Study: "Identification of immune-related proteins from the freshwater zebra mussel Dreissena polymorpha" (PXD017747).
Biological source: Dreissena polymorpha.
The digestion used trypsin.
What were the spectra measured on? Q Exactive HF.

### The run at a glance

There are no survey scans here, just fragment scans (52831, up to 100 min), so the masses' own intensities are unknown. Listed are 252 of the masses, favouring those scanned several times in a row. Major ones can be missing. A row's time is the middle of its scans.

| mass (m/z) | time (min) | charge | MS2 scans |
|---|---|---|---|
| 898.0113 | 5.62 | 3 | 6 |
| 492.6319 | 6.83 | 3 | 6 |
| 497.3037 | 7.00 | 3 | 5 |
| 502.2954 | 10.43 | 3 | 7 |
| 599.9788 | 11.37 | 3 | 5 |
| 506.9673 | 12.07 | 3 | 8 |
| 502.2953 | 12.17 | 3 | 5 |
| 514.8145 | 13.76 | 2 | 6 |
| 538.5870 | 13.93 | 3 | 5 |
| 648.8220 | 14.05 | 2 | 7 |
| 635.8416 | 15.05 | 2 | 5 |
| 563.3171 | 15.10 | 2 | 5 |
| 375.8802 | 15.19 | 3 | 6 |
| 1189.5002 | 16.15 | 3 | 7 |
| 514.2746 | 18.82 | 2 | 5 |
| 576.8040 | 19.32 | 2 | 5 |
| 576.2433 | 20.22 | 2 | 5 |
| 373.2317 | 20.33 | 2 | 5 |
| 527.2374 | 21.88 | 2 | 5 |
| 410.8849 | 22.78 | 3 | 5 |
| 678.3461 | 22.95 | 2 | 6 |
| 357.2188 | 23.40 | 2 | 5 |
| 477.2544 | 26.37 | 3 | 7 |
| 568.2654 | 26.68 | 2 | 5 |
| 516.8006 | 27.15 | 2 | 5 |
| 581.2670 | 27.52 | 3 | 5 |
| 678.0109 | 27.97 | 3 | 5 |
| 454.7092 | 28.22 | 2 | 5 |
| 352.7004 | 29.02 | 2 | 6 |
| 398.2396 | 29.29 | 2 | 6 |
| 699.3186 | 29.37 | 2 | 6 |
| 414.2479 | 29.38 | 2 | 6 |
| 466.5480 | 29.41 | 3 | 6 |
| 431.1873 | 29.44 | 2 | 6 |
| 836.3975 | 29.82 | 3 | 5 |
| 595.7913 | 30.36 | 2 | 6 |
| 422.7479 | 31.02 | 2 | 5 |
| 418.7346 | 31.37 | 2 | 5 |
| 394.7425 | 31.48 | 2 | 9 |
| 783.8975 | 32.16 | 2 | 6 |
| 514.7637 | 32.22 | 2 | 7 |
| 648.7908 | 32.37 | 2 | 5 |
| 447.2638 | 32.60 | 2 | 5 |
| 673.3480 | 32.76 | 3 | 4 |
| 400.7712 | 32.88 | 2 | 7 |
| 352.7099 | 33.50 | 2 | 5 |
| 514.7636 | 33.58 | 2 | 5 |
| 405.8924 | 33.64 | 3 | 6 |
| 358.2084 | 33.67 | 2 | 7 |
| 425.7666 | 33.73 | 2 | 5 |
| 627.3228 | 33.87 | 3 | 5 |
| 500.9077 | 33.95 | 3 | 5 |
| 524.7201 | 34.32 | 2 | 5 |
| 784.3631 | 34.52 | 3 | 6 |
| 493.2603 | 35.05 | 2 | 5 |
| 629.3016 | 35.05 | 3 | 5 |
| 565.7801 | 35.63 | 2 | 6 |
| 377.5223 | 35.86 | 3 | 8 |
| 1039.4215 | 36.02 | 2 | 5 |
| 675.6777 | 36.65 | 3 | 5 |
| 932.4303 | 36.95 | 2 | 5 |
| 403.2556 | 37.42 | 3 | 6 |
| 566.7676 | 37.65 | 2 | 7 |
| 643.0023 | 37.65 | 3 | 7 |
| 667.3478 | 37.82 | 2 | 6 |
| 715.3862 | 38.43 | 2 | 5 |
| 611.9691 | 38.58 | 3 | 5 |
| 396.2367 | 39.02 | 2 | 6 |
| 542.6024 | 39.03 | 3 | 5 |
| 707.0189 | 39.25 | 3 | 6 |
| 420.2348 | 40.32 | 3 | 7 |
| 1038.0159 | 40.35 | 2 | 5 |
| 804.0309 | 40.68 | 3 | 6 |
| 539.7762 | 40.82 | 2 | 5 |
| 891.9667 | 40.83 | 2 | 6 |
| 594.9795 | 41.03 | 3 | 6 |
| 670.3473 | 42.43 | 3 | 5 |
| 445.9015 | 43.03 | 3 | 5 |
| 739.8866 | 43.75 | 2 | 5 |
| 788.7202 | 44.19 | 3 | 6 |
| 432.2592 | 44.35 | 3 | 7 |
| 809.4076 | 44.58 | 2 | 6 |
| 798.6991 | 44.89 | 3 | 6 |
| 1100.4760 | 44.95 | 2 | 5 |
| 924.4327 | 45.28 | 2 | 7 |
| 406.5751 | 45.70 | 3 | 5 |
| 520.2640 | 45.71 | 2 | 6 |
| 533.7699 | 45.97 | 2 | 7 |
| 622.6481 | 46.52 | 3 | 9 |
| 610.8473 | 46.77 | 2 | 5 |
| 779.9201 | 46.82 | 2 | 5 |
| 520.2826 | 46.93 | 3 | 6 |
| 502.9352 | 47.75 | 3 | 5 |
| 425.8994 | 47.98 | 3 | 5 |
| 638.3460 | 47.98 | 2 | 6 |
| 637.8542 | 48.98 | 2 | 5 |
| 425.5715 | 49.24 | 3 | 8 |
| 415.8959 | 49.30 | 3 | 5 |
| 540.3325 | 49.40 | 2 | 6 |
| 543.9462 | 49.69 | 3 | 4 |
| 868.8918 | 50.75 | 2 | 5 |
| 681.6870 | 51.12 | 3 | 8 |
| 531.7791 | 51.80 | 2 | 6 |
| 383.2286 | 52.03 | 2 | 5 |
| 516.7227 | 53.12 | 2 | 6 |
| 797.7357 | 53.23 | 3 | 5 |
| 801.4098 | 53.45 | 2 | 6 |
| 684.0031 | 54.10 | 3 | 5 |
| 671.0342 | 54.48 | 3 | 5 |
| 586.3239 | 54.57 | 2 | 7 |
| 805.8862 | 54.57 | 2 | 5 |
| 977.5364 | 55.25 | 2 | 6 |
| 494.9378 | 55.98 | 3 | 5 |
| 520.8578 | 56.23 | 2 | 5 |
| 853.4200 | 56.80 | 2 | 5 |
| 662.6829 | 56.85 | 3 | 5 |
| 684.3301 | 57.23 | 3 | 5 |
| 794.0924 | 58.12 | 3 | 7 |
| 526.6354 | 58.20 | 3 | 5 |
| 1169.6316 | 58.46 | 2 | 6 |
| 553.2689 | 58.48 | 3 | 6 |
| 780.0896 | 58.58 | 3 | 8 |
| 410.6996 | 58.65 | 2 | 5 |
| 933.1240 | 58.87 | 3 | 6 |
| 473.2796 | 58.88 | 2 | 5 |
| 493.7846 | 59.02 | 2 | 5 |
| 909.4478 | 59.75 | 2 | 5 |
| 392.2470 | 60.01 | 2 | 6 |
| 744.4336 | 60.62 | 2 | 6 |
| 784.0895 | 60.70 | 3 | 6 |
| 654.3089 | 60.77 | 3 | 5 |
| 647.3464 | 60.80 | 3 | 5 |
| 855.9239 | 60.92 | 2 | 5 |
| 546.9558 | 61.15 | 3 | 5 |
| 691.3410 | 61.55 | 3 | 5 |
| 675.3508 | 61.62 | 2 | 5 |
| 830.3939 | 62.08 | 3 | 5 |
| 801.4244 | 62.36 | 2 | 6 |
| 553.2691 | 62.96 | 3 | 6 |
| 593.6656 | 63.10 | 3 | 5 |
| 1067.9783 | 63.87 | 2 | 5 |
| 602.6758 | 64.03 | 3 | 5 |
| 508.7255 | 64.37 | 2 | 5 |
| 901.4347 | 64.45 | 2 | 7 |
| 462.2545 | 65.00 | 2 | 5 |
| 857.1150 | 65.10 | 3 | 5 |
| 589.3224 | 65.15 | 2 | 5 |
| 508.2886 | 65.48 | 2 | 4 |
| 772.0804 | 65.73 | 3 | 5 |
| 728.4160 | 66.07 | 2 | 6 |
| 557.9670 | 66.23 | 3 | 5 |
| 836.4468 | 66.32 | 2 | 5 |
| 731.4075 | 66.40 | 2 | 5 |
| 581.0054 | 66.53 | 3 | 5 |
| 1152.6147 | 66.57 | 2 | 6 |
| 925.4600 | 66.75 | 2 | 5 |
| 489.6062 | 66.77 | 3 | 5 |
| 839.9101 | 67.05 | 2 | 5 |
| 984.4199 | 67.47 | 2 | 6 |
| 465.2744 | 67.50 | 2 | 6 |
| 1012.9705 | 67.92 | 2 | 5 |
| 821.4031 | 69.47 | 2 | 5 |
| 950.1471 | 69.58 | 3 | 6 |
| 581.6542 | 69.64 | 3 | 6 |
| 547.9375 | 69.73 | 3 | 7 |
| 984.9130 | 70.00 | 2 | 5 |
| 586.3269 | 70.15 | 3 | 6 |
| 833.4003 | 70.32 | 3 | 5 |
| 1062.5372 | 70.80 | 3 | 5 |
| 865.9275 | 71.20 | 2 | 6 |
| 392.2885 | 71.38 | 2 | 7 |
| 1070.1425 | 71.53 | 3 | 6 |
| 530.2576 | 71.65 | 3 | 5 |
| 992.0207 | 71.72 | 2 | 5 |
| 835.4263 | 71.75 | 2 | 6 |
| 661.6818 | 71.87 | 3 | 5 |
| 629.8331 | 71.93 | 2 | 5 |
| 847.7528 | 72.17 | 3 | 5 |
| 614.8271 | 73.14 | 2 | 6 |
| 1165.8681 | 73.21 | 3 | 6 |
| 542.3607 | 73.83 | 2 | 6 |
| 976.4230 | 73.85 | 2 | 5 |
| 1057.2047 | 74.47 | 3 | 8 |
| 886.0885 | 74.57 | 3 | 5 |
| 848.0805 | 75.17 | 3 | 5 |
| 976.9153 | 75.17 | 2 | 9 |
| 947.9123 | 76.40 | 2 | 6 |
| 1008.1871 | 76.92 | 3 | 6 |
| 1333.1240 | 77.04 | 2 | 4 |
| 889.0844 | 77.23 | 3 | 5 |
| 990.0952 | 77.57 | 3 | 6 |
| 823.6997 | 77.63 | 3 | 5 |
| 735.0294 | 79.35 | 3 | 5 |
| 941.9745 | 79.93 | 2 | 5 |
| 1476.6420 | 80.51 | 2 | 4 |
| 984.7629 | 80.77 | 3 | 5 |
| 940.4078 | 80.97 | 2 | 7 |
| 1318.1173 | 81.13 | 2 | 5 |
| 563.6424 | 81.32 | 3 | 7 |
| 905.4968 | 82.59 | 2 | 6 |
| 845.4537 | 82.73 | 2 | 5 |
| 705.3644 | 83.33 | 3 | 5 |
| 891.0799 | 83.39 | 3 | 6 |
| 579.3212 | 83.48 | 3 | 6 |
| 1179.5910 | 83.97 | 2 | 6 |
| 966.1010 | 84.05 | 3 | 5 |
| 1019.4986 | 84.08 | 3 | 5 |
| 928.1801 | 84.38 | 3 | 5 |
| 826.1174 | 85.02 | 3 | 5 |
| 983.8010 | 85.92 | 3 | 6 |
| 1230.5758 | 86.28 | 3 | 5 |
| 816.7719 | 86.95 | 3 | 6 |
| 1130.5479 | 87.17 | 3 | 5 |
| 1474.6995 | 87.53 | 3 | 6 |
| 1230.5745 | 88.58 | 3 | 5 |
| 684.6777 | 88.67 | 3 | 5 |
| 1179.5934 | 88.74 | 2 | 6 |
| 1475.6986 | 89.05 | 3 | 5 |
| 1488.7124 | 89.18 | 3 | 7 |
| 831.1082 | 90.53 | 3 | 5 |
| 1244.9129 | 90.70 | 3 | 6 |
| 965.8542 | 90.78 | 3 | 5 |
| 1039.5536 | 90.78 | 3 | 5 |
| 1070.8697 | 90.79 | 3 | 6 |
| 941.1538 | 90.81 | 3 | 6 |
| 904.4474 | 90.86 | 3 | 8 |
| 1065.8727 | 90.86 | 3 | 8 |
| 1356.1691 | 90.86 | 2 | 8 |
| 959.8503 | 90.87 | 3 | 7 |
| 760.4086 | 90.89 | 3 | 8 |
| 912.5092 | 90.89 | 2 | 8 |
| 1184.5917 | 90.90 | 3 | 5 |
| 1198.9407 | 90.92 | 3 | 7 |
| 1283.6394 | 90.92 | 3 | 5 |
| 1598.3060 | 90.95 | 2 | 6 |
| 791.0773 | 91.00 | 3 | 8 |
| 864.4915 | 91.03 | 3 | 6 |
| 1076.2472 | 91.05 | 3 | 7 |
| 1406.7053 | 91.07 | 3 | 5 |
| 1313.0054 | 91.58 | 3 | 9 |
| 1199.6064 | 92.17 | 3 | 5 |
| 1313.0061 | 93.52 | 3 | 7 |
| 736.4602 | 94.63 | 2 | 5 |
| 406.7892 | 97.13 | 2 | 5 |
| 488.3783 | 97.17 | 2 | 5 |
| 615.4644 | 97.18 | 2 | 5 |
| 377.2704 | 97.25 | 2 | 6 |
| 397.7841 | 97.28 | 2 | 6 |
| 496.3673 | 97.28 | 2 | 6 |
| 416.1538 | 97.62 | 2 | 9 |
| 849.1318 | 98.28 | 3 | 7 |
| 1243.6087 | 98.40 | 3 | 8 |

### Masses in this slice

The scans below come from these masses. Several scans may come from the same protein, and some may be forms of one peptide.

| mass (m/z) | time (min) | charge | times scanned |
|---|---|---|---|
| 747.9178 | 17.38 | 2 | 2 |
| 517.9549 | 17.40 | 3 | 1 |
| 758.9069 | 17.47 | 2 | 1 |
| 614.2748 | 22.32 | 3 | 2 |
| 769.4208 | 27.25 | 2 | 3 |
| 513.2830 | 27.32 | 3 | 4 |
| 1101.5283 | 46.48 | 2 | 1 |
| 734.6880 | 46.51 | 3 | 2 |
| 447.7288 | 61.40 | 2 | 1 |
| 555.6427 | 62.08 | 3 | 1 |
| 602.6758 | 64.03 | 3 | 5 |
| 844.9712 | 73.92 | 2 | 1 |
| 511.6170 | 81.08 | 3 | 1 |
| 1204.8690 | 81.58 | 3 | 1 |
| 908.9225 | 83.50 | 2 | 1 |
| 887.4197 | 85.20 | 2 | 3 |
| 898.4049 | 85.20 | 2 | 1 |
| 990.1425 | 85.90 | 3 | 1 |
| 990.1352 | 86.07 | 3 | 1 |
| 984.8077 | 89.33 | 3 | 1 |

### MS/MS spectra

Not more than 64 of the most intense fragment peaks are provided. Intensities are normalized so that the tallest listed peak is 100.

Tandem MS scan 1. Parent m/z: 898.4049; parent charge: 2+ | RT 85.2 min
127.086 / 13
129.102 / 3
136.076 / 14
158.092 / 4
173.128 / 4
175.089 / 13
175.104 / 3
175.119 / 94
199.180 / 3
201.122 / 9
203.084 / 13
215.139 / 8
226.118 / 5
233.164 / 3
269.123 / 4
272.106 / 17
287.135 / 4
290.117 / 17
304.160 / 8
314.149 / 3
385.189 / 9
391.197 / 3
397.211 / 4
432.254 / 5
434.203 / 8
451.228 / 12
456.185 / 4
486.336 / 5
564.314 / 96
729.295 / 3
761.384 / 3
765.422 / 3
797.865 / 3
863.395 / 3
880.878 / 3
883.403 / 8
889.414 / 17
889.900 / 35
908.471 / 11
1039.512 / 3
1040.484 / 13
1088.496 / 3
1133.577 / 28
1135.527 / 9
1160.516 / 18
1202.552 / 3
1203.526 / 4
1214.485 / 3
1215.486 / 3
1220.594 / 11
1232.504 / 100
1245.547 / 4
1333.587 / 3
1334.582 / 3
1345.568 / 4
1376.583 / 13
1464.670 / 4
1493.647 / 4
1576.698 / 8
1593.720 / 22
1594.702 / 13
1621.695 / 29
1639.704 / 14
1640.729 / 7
Peptide matches:
* AMSIMNSFVNDIFER, carrying a sodium ion in place of a proton (+21.982 Da) at an undetermined site: 40%
Source protein: Histone H2B (DPMN_194676, A0A9D3XW91), if the peptide is right
Ions assigned: y1-NH3 158.092, int SI-CO 173.128, a2 175.089, y1 175.119, int SI 201.122, b2 203.084, b3-H2O 272.106, y2-NH3 287.135, b3 290.117, y2 304.160, b4-H2O 385.189, y3-NH3 434.203, y3 451.228, y4 564.314, precursor-H2O^2+ 889.414, precursor-NH3^2+ 889.900, b11-H2O 1214.485, b11-NH3 1215.486, b11 1232.504, y10-NH3 1245.547, b12 1345.568, y11-NH3 1376.583, y13-NH3 1576.698, y13 1593.720, b14 1621.695

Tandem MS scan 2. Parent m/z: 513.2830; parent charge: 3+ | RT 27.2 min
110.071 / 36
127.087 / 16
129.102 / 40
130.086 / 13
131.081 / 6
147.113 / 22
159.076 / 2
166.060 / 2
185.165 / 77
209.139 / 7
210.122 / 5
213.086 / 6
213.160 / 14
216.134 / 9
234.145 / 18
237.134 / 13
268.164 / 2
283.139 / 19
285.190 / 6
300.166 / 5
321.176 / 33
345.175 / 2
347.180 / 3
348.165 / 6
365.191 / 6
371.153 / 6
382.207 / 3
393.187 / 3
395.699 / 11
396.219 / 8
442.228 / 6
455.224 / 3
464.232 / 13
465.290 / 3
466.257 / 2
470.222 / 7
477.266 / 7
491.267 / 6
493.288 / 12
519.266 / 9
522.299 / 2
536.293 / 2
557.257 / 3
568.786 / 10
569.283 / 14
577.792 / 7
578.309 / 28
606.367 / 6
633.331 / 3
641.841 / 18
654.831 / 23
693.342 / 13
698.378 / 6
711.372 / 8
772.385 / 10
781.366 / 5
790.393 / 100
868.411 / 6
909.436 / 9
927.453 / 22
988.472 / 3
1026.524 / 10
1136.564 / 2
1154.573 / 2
Peptide matches:
* VLK(+43.01)QVHPDTGVSSK: 50%
* (+43.01)-VLKQVHPDTGVSSK: 40%
Source protein: Histone H2B (DPMN_194676, A0A9D3XW91)
Ions assigned, assuming the first: imm H 110.071, y1-H2O 129.102, y1-NH3 130.086, int TG-CO 131.081, y1 147.113, int TG 159.076, a2 185.165, int VH-CO 209.139, int PD 213.086, b2 213.160, y2-H2O 216.134, y2 234.145, int VH 237.134, int LK(+43.01) 285.190, int K(+43.01)Q 300.166, y3 321.176, int TGVS 345.175, y7^2+ 347.180, int QVH 365.191, int PDTG 371.153, y8^2+ 395.699, y9-H2O^2+ 455.224, y9^2+ 464.232, int PDTGV 470.222, y5 477.266, int K(+43.01)QVH 536.293, int PDTGVS 557.257, y11-H2O^2+ 568.786, y11-NH3^2+ 569.283, y11^2+ 577.792, y6 578.309, y12-NH3^2+ 654.831, y7 693.342, y13-NH3^2+ 711.372, y8-H2O 772.385, y8 790.393, y9-H2O 909.436, y9 927.453, y10 1026.524, y11-H2O 1136.564, y11 1154.573

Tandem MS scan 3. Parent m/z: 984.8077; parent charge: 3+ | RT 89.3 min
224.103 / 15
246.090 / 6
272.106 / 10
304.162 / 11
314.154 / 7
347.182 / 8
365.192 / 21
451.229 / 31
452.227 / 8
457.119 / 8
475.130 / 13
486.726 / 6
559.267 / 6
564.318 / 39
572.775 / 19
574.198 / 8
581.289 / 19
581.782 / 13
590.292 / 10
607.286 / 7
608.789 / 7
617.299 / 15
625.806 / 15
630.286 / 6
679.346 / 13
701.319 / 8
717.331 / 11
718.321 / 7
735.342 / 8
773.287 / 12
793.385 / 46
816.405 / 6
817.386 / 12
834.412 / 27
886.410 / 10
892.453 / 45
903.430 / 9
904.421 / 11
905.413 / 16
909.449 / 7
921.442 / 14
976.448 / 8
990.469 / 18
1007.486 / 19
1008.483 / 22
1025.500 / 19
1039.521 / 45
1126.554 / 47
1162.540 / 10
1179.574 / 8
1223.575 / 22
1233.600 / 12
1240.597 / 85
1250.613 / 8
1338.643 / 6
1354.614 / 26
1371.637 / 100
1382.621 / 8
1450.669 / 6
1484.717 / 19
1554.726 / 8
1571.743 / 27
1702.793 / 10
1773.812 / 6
Peptide matches:
* QVHPDTGVSSK(+43.01)AMSIMNSFVNDIFER: 90%
Source protein: Histone H2B (DPMN_194676, A0A9D3XW91)
Ions assigned: int MN 246.090, y2 304.162, b3-H2O 347.182, b3 365.192, y3 451.229, b5-H2O 559.267, y4 564.318, b11-H2O^2+ 581.289, b11-NH3^2+ 581.782, b11^2+ 590.292, b12-NH3^2+ 617.299, b12^2+ 625.806, y5 679.346, b7-H2O 717.331, b7-NH3 718.321, b7 735.342, y6 793.385, b8-H2O 816.405, b8-NH3 817.386, b8 834.412, y7 892.453, b9-H2O 903.430, b9-NH3 904.421, b17-NH3^2+ 905.413, b9 921.442, b10-H2O 990.469, y17-H2O^2+ 1007.486, b10 1008.483, y8 1039.521, y9 1126.554, b11-NH3 1162.540, b11 1179.574, y10-NH3 1223.575, y10 1240.597, b12 1250.613, y11-NH3 1354.614, y11 1371.637, b14-H2O 1450.669, y12 1484.717, y13-NH3 1554.726, y13 1571.743, y14 1702.793

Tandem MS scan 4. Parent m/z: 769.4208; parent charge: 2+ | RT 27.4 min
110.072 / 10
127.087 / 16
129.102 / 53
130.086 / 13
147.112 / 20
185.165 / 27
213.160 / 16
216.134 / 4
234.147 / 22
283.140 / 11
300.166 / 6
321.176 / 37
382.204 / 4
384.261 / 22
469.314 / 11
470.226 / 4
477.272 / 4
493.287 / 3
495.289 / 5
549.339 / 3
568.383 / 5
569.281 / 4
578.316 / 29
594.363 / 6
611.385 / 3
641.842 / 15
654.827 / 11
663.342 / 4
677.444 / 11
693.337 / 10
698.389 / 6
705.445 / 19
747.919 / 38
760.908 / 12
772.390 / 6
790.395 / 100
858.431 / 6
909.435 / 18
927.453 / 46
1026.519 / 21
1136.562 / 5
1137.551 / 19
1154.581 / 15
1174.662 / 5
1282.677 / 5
Peptide matches:
* VLK(+43.01)QVHPDTGVSSK: 65%
* (+43.01)-VLKQVHPDTGVSSK: 25%
Source protein: Histone H2B (DPMN_194676, A0A9D3XW91)
Ions assigned, assuming the first: imm H 110.072, y1-H2O 129.102, y1-NH3 130.086, y1 147.112, a2 185.165, b2 213.160, y2-H2O 216.134, y2 234.147, int K(+43.01)Q 300.166, y3 321.176, b3 384.261, int PDTGV 470.226, y5 477.272, b4-NH3 495.289, y11-NH3^2+ 569.281, y6 578.316, b5-NH3 594.363, b5 611.385, y12-NH3^2+ 654.827, y12^2+ 663.342, y7 693.337, precursor-NH3^2+ 760.908, y8-H2O 772.390, y8 790.395, y9-H2O 909.435, y9 927.453, y10 1026.519, y11-H2O 1136.562, y11-NH3 1137.551, y11 1154.581

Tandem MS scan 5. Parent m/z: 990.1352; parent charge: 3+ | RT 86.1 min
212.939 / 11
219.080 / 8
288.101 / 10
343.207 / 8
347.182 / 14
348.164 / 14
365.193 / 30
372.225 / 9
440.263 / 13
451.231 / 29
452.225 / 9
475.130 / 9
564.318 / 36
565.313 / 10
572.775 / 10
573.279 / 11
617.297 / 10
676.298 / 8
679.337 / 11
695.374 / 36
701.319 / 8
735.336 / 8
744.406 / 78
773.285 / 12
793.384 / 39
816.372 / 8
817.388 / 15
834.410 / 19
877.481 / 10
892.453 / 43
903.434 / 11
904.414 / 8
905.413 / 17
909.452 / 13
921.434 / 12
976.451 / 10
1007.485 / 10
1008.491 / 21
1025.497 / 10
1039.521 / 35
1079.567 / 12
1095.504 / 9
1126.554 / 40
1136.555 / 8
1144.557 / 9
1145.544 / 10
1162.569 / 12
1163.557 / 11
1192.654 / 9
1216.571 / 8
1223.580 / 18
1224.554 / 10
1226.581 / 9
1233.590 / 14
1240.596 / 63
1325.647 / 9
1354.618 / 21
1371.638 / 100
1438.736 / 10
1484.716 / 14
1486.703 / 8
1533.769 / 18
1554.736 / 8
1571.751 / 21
Peptide matches: no peptide assigned

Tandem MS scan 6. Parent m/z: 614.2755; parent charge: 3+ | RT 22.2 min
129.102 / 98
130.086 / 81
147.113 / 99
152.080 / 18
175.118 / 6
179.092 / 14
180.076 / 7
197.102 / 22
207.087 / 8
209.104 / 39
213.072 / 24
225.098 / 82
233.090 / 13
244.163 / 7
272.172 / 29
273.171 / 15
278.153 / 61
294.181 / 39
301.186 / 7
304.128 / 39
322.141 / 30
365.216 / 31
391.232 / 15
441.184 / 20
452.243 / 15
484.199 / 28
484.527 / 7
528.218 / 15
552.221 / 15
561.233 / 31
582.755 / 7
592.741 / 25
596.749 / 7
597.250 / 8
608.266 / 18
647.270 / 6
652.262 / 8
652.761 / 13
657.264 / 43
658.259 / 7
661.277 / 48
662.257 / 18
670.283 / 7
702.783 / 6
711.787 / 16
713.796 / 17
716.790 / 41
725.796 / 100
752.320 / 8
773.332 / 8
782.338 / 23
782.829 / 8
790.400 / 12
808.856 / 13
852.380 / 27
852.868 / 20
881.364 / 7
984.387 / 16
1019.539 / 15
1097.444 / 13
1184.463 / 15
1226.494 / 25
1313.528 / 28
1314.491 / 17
Peptide matches:
* HSSEEEREHAEELMK: 99%
Source protein: Ferritin (DPMN_005114, A0A9D4RTK9)
Ions assigned: y1-H2O 129.102, y1-NH3 130.086, y1 147.113, a2 197.102, b2-H2O 207.087, int HA 209.104, b2 225.098, y2 278.153, y3 391.232, b9-H2O^2+ 552.221, b9^2+ 561.233, b10^2+ 596.749, b10^2+ M+1 597.250, precursor-H2O^3+ 608.266, b11-H2O^2+ 652.262, b11-NH3^2+ 652.761, b11^2+ 661.277, b12-H2O^2+ 716.790, b12^2+ 725.796, b13-H2O^2+ 773.332, b13^2+ 782.338, y13^2+ 808.856, y14^2+ 852.380, b8 984.387

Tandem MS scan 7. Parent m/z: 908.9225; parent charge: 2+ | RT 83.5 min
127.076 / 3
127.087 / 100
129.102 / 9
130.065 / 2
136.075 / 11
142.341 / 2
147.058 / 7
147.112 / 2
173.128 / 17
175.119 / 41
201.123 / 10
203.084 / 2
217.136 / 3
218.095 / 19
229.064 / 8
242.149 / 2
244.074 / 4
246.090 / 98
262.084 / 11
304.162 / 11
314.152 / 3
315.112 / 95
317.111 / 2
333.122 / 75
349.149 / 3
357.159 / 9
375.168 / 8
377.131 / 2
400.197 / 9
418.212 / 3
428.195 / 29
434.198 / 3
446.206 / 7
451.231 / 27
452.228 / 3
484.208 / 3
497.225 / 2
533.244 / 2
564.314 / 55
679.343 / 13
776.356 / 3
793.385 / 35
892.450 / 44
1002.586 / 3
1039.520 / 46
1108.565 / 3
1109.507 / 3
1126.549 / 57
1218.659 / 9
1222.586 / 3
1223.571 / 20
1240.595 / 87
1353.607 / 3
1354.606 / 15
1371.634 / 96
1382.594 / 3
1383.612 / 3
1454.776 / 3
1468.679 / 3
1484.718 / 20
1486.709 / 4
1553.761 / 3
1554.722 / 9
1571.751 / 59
Compared with scan 3, this peptide measures about 1135.57 Da lighter. The peaks in common include that scan's y6, y7, y8, y9, y10, y11, y12 and y13.
Peptide matches:
* (+43.01)-AMSIMNSFVNDIFER: 60%
Source protein: Histone H2B (DPMN_194676, A0A9D3XW91), if the peptide is right
Ions assigned: int SI-CO 173.128, y1 175.119, int SI 201.123, a2 218.095, b2 246.090, y2 304.162, b3-H2O 315.112, b3 333.122, int NSF 349.149, a4 418.212, b4-H2O 428.195, y3-NH3 434.198, b4 446.206, y3 451.231, y4 564.314, y5 679.343, y6-NH3 776.356, y6 793.385, y7 892.450, y8 1039.520, y9 1126.549, y10-H2O 1222.586, y10-NH3 1223.571, y10 1240.595, y11-NH3 1354.606, y11 1371.634, y12 1484.718, y13-NH3 1554.722, y13 1571.751

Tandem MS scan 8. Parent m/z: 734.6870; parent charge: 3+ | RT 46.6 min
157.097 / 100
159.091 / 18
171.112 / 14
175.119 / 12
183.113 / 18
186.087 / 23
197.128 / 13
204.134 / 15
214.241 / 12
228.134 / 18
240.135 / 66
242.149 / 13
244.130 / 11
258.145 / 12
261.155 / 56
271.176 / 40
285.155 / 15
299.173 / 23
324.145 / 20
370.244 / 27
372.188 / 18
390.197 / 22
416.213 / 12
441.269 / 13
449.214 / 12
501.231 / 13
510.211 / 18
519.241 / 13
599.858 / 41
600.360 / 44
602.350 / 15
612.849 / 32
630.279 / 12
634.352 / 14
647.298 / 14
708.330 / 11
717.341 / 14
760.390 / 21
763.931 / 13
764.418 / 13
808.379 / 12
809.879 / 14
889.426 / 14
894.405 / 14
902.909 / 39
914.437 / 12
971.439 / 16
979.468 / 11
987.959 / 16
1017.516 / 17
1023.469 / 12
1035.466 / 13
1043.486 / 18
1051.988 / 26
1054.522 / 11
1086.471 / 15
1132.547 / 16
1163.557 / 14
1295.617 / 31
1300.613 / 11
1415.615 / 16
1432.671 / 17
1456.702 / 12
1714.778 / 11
Peptide matches:
* VGAGLGEWHYDKELQEEKN: 99%
Source protein: Ferritin (DPMN_005114, A0A9D4RTK9)
Ions assigned: b2 157.097, imm W 159.091, int GL 171.112, int GAG 186.087, b3 228.134, int KE-H2O 240.135, int LQ 242.149, y2-NH3 244.130, int KE 258.145, y2 261.155, b4 285.155, int GAGL 299.173, int WH 324.145, y3-H2O 372.188, y3 390.197, y4-H2O 501.231, int GEWH 510.211, y4 519.241, y5-NH3 630.279, y5 647.298, y11-NH3^2+ 708.330, y6 760.390, y12^2+ 809.879, y7 889.426, y14-NH3^2+ 894.405, y14^2+ 902.909, y16^2+ 987.959, y8 1017.516, y17^2+ 1023.469, y18-NH3^2+ 1043.486, y18^2+ 1051.988, y9 1132.547, y10 1295.617, y11 1432.671

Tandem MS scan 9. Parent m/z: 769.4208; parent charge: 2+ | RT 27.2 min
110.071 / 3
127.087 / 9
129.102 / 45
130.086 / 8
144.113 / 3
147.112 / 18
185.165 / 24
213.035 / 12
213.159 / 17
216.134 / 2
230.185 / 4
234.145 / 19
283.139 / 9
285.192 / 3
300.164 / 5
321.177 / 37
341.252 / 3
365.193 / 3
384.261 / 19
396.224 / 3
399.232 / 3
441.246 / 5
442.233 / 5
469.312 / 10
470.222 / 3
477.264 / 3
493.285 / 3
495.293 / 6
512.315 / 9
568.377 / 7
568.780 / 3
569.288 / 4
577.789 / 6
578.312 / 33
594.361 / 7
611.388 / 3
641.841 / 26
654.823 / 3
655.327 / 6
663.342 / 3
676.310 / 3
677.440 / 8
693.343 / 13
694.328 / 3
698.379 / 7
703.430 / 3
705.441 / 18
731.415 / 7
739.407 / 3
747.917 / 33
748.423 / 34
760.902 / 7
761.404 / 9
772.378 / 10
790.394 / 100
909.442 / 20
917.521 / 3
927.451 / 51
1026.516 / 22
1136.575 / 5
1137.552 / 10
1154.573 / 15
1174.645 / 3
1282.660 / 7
Peptide matches:
* VLK(+43.01)QVHPDTGVSSK: 65%
* (+43.01)-VLKQVHPDTGVSSK: 20%
Source protein: Histone H2B (DPMN_194676, A0A9D3XW91)
Ions assigned, assuming the first: imm H 110.071, y1-H2O 129.102, y1-NH3 130.086, y1 147.112, a2 185.165, b2 213.159, y2-H2O 216.134, y2 234.145, int LK(+43.01) 285.192, int K(+43.01)Q 300.164, y3 321.177, int QVH 365.193, b3 384.261, int K(+43.01)QV 399.232, int PDTGV 470.222, y5 477.264, b4-NH3 495.293, b4 512.315, y11-H2O^2+ 568.780, y11-NH3^2+ 569.288, y11^2+ 577.789, y6 578.312, b5-NH3 594.361, b5 611.388, y12-NH3^2+ 654.823, y12^2+ 663.342, y7-NH3 676.310, y7 693.343, b6-NH3 731.415, precursor-NH3^2+ 760.902, precursor-NH3^2+ M+1 761.404, y8-H2O 772.378, y8 790.394, y9-H2O 909.442, y9 927.451, y10 1026.516, y11-H2O 1136.575, y11-NH3 1137.552, y11 1154.573

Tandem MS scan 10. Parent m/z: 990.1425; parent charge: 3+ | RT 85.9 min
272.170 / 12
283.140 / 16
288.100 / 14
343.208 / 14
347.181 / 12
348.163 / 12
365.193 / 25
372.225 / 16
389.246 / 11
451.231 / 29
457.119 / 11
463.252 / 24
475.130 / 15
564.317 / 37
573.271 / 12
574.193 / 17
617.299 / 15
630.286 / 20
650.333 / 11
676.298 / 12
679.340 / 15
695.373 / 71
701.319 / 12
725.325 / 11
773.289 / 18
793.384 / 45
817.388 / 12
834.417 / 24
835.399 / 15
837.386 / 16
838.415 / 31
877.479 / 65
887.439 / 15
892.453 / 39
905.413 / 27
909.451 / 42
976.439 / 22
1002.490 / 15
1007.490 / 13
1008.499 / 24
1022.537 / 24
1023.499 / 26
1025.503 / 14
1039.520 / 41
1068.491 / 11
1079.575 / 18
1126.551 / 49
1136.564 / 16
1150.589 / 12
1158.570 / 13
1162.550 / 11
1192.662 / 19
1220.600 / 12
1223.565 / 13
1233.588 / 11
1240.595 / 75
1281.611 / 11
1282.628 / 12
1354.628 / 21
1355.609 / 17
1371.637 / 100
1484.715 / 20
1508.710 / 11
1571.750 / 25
Relative to scan 3, the neutral mass is about 16.00 Da heavier. Recurring here: that scan's y6, y7, y8, y9, y10, y11, y12 and y13.
Peptide matches:
* QVHPDTGVSSK(+43.01)AM(+15.99)SIMNSFVNDIFER: 90%
Source protein: Histone H2B (DPMN_194676, A0A9D3XW91)
Ions assigned: b3-H2O 347.181, b3-NH3 348.163, b3 365.193, y3 451.231, y4 564.317, b12-NH3^2+ 617.299, y5 679.340, y6 793.384, b8-NH3 817.388, b8 834.417, y7 892.453, y8 1039.520, y9 1126.551, b11-NH3 1162.550, y10-NH3 1223.565, b12-NH3 1233.588, y10 1240.595, y11 1371.637, y12 1484.715, y13 1571.750

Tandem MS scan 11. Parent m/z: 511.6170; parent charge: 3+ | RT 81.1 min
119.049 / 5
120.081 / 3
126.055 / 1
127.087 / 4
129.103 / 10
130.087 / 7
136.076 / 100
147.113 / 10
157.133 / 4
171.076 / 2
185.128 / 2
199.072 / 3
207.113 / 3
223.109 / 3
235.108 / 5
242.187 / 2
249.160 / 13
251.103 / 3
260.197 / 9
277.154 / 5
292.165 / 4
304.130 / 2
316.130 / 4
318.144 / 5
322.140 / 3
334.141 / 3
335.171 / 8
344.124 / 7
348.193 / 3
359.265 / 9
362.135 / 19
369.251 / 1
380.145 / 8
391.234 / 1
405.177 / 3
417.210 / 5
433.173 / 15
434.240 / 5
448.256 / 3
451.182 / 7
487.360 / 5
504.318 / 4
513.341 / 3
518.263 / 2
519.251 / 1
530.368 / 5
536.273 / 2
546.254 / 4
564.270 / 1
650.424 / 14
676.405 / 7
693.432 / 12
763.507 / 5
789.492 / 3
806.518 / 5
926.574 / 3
Peptide matches:
* ESYAIYIYK(+43.01)VLK: 90%
Source protein: Histone H2B (DPMN_194676, A0A9D3XW91)
Ions assigned: y1-H2O 129.103, y1-NH3 130.087, imm Y 136.076, y1 147.113, int AI-CO 157.133, int AI 185.128, b2-H2O 199.072, int YA-CO 207.113, int SY-CO 223.109, int YA 235.108, y2-H2O 242.187, int IY-CO 249.160, int SY 251.103, y2 260.197, int IY 277.154, int SYA-H2O 304.130, int SYA 322.140, int YK(+43.01) 335.171, int YAI 348.193, y3 359.265, b3-H2O 362.135, b3 380.145, b4-H2O 433.173, int YK(+43.01)V 434.240, int IYK(+43.01) 448.256, b4 451.182, y4-NH3 513.341, y4 530.368, a5 536.273, b5-H2O 546.254, b5 564.270, y5-NH3 676.405, y5 693.432, y6-NH3 789.492, y6 806.518

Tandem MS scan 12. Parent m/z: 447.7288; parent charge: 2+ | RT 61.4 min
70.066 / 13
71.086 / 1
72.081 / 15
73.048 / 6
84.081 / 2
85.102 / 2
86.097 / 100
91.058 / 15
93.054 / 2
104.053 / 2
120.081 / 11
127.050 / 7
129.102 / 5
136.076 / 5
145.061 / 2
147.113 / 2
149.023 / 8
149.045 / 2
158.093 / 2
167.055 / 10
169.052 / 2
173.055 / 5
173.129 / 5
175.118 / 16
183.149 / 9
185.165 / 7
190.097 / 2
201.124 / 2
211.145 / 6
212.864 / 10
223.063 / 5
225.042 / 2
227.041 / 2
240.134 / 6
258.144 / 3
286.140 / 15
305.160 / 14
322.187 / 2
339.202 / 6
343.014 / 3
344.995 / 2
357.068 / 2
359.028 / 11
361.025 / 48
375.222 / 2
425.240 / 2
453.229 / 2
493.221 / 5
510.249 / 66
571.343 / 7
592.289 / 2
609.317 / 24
Peptide matches:
* GDLVGMFR: 99%
Source protein: omega-amidase (DPMN_085894, A0A9D3YHU6)
Ions assigned: imm V 72.081, imm L/I 86.097, imm M 104.053, imm F 120.081, a2 145.061, y1-NH3 158.093, b2 173.055, y1 175.118, a3 258.144, b3 286.140, y5^2+ 305.160, y2 322.187, y3 453.229, y4-NH3 493.221, y4 510.249, y5-NH3 592.289, y5 609.317

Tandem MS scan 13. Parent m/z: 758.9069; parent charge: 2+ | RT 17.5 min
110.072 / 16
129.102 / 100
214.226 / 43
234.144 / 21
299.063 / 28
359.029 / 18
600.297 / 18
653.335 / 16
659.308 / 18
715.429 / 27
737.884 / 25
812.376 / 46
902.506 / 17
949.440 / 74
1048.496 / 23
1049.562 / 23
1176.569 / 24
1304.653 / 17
Peptide matches:
* VLKQVHPDTGVSSK and a sodium ion in place of a proton (+21.982 Da), position not fixed by the fragments: 40%
Source protein: Histone H2B (DPMN_194676, A0A9D3XW91), if the peptide is right
Ions assigned: imm H 110.072, y1-H2O 129.102, y2 234.144, y8 812.376, y9 949.440, y10 1048.496, y11 1176.569, y12 1304.653

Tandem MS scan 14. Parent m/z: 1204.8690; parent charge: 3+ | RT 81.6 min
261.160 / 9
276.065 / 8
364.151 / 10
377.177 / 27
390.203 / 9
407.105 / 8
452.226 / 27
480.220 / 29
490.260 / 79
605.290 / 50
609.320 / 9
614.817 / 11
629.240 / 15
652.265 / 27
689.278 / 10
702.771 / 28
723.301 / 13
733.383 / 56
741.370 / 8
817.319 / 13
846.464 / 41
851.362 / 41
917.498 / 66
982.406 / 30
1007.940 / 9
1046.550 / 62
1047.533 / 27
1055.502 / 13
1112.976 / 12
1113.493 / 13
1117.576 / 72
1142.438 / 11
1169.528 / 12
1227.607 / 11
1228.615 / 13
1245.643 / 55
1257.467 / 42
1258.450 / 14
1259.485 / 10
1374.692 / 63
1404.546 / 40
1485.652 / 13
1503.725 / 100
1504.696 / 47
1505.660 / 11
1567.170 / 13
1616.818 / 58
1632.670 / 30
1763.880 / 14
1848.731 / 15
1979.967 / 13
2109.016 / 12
Peptide matches:
* VADGHGDAQMC(+57.02)DFVESEFLEEQAEAIKDLSDR at M+1: 99%
Source protein: Ferritin (DPMN_005114, A0A9D4RTK9)
Ions assigned: int FL 261.160, int C(+57.02)D 276.065, int SEF 364.151, y3 377.177, int EFL 390.203, int MC(+57.02)D 407.105, a5 452.226, b5 480.220, y4 490.260, y5 605.290, y11-NH3^2+ 614.817, b12^2+ 629.240, b7 652.265, b13^2+ 702.771, b8 723.301, y6 733.383, y7 846.464, b9 851.362, y8 917.498, b10 982.406, y9 1046.550, y10 1117.576, b11 1142.438, y11-NH3 1228.615, y11 1245.643, b12 1257.467, y12 1374.692, b13 1404.546, y13 1503.725, y14 1616.818, b15 1632.670, y15 1763.880, b17 1848.731, y17 1979.967, y18 2109.016

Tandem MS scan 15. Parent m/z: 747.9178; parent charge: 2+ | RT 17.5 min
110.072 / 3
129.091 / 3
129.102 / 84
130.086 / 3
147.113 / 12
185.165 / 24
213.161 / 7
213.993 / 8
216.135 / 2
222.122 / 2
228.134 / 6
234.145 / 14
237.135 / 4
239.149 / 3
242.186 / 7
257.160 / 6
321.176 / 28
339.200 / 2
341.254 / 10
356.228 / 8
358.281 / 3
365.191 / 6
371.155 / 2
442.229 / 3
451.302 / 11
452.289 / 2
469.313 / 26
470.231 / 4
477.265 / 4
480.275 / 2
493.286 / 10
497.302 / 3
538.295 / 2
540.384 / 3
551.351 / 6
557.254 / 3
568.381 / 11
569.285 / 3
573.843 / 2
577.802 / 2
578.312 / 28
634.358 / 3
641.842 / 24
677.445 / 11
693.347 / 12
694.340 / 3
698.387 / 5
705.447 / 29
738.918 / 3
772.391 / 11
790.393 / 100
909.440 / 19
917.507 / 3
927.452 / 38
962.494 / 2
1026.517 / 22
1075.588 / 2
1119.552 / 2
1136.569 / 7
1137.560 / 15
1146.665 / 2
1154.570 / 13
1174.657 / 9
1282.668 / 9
Peptide matches:
* VLKQVHPDTGVSSK: 99%
Source protein: Histone H2B (DPMN_194676, A0A9D3XW91)
Ions assigned: imm H 110.072, y1-H2O 129.102, y1-NH3 130.086, y1 147.113, a2 185.165, b2 213.161, y2-H2O 216.135, int QV 228.134, y2 234.145, int VH 237.135, int LK 242.186, int KQ 257.160, y3 321.176, b3 341.254, int KQV 356.228, int QVH 365.191, int PDTG 371.155, b4-H2O 451.302, b4-NH3 452.289, b4 469.313, y5 477.265, int KQVH 493.286, b10^2+ 538.295, a5 540.384, b5-NH3 551.351, int PDTGVS 557.254, b5 568.381, y11-NH3^2+ 569.285, y11^2+ 577.802, y6 578.312, y12^2+ 641.842, a6 677.445, y7 693.347, y13^2+ 698.387, b6 705.447, precursor-H2O^2+ 738.918, y8-H2O 772.391, y8 790.393, y9-H2O 909.440, b8 917.507, y9 927.452, y10 1026.517, b10 1075.588, y11-H2O 1136.569, y11-NH3 1137.560, a11 1146.665, y11 1154.570, b11 1174.657, y12 1282.668

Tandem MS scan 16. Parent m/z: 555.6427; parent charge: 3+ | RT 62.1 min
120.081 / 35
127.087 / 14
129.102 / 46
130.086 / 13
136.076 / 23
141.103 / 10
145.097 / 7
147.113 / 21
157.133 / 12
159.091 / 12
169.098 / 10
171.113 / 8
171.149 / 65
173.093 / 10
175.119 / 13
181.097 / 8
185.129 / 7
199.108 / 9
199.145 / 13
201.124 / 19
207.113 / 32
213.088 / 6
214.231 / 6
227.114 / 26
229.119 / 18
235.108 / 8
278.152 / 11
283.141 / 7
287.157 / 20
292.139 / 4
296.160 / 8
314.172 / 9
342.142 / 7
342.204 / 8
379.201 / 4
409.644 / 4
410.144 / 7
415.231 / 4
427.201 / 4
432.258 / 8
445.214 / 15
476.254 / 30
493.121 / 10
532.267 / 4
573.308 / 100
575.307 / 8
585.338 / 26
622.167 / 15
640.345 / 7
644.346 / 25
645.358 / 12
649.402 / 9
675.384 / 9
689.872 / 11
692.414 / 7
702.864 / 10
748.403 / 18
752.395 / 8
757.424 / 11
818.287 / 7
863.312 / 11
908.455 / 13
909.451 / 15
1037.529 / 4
Peptide matches: no confident match

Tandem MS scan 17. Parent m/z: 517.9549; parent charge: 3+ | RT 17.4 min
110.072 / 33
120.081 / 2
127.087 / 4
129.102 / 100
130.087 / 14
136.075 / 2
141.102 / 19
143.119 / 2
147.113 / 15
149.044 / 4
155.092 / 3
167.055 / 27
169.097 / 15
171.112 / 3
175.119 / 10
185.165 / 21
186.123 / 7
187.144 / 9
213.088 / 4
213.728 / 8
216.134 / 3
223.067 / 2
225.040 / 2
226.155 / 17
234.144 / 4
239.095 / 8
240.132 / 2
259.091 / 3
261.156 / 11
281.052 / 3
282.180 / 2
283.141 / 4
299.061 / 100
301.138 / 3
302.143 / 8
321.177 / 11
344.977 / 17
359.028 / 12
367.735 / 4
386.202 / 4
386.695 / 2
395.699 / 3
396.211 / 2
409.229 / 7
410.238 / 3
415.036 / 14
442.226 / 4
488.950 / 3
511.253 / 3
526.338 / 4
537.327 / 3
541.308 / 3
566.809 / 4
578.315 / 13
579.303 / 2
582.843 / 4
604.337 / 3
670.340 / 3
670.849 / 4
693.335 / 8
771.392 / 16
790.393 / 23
Peptide matches:
* VLK(+57.02)QVHPDTGVSSK: 40%
* (+57.02)-VLKQVHPDTGVSSK: 15%
* VLKQVH(+57.02)PDTGVSSK: 15%
Source protein: Histone H2B (DPMN_194676, A0A9D3XW91), if the peptide is right
Ions assigned, assuming the first: imm H 110.072, y1-H2O 129.102, y1-NH3 130.087, y1 147.113, a2 185.165, y2-H2O 216.134, y2 234.144, y3 321.177, y8-H2O^2+ 386.695, y8^2+ 395.699, b4 526.338, b10^2+ 566.809, y6 578.315, y7 693.335, y8 790.393

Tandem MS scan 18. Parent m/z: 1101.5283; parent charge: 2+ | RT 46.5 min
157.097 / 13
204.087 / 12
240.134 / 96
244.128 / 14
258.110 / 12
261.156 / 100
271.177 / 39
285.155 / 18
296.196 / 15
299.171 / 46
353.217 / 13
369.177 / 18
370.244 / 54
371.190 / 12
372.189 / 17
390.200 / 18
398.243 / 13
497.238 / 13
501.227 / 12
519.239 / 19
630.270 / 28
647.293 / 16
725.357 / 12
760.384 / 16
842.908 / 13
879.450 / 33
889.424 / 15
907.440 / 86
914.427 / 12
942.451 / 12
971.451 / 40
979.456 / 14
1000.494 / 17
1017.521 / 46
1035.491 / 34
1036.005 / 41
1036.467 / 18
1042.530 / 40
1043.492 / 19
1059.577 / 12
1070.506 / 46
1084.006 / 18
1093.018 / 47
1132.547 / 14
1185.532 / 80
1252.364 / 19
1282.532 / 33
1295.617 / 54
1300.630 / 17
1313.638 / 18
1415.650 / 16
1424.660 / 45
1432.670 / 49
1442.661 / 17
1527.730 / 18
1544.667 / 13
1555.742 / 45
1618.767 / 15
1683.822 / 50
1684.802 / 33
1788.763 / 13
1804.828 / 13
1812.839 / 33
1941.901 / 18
Same neutral mass as scan 8, at another charge and at about the same time. Shared peaks include that scan's y4, y5, y6, y7, y8, y9, y10 and y11.
Peptide matches:
* VGAGLGEWHYDKELQEEKN: 99%
Source protein: Ferritin (DPMN_005114, A0A9D4RTK9)
Ions assigned: b2 157.097, y2-NH3 244.128, int QE 258.110, y2 261.156, b4 285.155, int GAGL 299.171, a5 370.244, int ELQ 371.190, y3-H2O 372.189, y3 390.200, b5 398.243, y4-H2O 501.227, y4 519.239, y5-NH3 630.270, y5 647.293, y6 760.384, a9 879.450, y7 889.424, b9 907.440, b17^2+ 971.451, y16-NH3^2+ 979.456, y8-NH3 1000.494, y8 1017.521, b18^2+ 1035.491, y18-NH3^2+ 1043.492, b10 1070.506, precursor-NH3^2+ 1093.018, y9 1132.547, b11 1185.532, y10 1295.617, b12 1313.638, y11-NH3 1415.650, b13-H2O 1424.660, y11 1432.670, b13 1442.661, b14 1555.742, y12 1618.767, b15 1683.822, y14 1804.828, b16 1812.839, b17 1941.901

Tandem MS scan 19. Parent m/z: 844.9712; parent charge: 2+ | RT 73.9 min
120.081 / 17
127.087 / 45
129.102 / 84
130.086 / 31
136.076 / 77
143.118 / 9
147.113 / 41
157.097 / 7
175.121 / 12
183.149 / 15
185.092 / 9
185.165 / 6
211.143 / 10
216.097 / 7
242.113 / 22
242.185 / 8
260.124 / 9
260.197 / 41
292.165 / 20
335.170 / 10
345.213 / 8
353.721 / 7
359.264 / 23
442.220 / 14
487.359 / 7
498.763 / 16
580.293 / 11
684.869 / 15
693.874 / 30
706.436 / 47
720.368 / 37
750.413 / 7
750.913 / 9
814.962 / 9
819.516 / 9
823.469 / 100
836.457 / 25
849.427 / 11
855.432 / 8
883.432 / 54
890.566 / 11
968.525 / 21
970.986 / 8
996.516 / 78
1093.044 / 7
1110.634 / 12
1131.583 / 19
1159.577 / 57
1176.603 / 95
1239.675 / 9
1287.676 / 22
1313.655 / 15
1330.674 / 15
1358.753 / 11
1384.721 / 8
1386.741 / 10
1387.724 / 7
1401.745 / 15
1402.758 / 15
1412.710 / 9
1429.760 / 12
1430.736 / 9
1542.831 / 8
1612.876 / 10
Relative to scan 11, this peptide measures about 156.10 Da heavier. Shared peaks include that scan's y1, y2 and y3. Shifted by that mass: that scan's b5 to 720.368 (b6 here).
Peptide matches:
* RESYAIYIYK(+43.01)VLK: 90%
Source protein: Histone H2B (DPMN_194676, A0A9D3XW91)
Ions assigned: y1-H2O 129.102, y1-NH3 130.086, imm Y 136.076, y1 147.113, y2-H2O 242.185, y2 260.197, int YK(+43.01) 335.170, y3 359.264, b7^2+ 442.220, b8^2+ 498.763, b9^2+ 580.293, b6 720.368, precursor-NH3^2+ 836.457, a7 855.432, b7 883.432, a8 968.525, b8 996.516, a9 1131.583, b9 1159.577, b10-NH3 1313.655, b10 1330.674, a11 1401.745, a11 M+1 1402.758, b11-NH3 1412.710, b11 1429.760, b12 1542.831

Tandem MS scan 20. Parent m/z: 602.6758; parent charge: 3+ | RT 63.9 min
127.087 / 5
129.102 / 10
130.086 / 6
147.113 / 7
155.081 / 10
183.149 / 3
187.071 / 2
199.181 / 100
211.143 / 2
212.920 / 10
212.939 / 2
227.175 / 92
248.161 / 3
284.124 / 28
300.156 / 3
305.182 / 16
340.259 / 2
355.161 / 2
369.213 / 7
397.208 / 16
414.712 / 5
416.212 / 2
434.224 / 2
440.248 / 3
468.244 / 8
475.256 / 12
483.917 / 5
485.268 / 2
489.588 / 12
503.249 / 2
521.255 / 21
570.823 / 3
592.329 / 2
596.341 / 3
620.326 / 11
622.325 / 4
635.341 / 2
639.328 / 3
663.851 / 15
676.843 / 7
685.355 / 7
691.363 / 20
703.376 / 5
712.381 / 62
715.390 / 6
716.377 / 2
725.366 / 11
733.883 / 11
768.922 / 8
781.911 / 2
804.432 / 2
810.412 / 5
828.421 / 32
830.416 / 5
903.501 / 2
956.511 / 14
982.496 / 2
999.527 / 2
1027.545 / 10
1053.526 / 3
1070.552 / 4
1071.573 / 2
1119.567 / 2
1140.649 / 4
Peptide matches: none found

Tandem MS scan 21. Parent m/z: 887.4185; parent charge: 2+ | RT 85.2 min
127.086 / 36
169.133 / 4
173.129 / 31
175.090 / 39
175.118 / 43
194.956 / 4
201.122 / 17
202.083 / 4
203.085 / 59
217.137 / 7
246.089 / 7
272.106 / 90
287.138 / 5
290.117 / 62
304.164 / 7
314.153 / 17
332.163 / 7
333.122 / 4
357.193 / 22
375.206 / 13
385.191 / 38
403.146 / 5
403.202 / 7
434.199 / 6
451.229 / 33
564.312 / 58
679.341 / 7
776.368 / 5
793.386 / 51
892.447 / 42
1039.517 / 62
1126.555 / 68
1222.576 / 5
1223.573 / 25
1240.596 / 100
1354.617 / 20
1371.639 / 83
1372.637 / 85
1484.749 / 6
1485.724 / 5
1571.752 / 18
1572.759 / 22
Relative to scan 3, the neutral mass is about 1178.58 Da lighter. Shared peaks include scan 3's y5, y6, y7, y8, y9, y10, y11 and y13.
Peptide matches:
* AMSIMNSFVNDIFER: 99%
Source protein: Histone H2B (DPMN_194676, A0A9D3XW91)
Ions assigned: int SI-CO 173.129, a2 175.090, y1 175.118, int SI 201.122, int NS 202.083, b2 203.085, int MN 246.089, b3-H2O 272.106, y2-NH3 287.138, b3 290.117, y2 304.164, int MSI-H2O 314.153, int MSI 332.163, int MNS 333.122, a4 375.206, b4-H2O 385.191, b4 403.202, y3-NH3 434.199, y3 451.229, y4 564.312, y5 679.341, y6-NH3 776.368, y6 793.386, y7 892.447, y8 1039.517, y9 1126.555, y10-H2O 1222.576, y10-NH3 1223.573, y10 1240.596, y11-NH3 1354.617, y11 1371.639, y11 M+1 1372.637, y13 1571.752, y13 M+1 1572.759

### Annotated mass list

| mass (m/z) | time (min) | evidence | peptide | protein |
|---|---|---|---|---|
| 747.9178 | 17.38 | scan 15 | VLKQVHPDTGVSSK | Histone H2B (A0A9D3XW91) |
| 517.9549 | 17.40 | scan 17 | VLK(+57.02)QVHPDTGVSSK (only a guess) | Histone H2B (A0A9D3XW91), if the peptide is right |
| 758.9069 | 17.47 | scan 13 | VLKQVHPDTGVSSK plus a sodium ion in place of a proton (+21.982 Da), site not determined (only a guess) | Histone H2B (A0A9D3XW91), if the peptide is right |
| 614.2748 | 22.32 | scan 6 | HSSEEEREHAEELMK | Ferritin (A0A9D4RTK9) |
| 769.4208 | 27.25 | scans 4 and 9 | VLK(+43.01)QVHPDTGVSSK (site uncertain) | Histone H2B (A0A9D3XW91) |
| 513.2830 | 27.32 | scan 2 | VLK(+43.01)QVHPDTGVSSK (site uncertain) | Histone H2B (A0A9D3XW91) |
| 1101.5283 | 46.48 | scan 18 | VGAGLGEWHYDKELQEEKN | Ferritin (A0A9D4RTK9) |
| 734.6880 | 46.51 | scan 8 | VGAGLGEWHYDKELQEEKN | Ferritin (A0A9D4RTK9) |
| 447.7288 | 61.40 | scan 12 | GDLVGMFR | omega-amidase (A0A9D3YHU6) |
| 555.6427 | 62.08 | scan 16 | unknown | - |
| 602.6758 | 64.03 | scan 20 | unknown | - |
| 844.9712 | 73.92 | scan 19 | RESYAIYIYK(+43.01)VLK | Histone H2B (A0A9D3XW91) |
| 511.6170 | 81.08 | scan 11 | ESYAIYIYK(+43.01)VLK | Histone H2B (A0A9D3XW91) |
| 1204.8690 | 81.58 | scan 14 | VADGHGDAQMC(+57.02)DFVESEFLEEQAEAIKDLSDR at M+1 | Ferritin (A0A9D4RTK9) |
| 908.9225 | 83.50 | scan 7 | (+43.01)-AMSIMNSFVNDIFER (uncertain) | Histone H2B (A0A9D3XW91), if the peptide is right |
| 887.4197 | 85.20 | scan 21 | AMSIMNSFVNDIFER | Histone H2B (A0A9D3XW91) |
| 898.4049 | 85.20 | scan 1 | AMSIMNSFVNDIFER + a sodium ion in place of a proton (+21.982 Da) (site open) (only a guess) | Histone H2B (A0A9D3XW91), if the peptide is right |
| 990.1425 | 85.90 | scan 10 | QVHPDTGVSSK(+43.01)AM(+15.99)SIMNSFVNDIFER | Histone H2B (A0A9D3XW91) |
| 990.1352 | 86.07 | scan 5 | unknown | - |
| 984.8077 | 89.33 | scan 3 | QVHPDTGVSSK(+43.01)AMSIMNSFVNDIFER | Histone H2B (A0A9D3XW91) |

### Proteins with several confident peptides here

- Scans 2, 3, 4, 9, 10, 11, 15, 19 and 21: 5 peptides of Histone H2B (DPMN_194676, A0A9D3XW91). These scans cover residues 33-71 of its 171 residues. Scans 1, 7, 13 and 17 may belong here too.
- Scans 6, 8, 14 and 18: 3 peptides of Ferritin (DPMN_005114, A0A9D4RTK9). These scans cover residues 55-69, 118-149 and 156-174 of its 174 residues.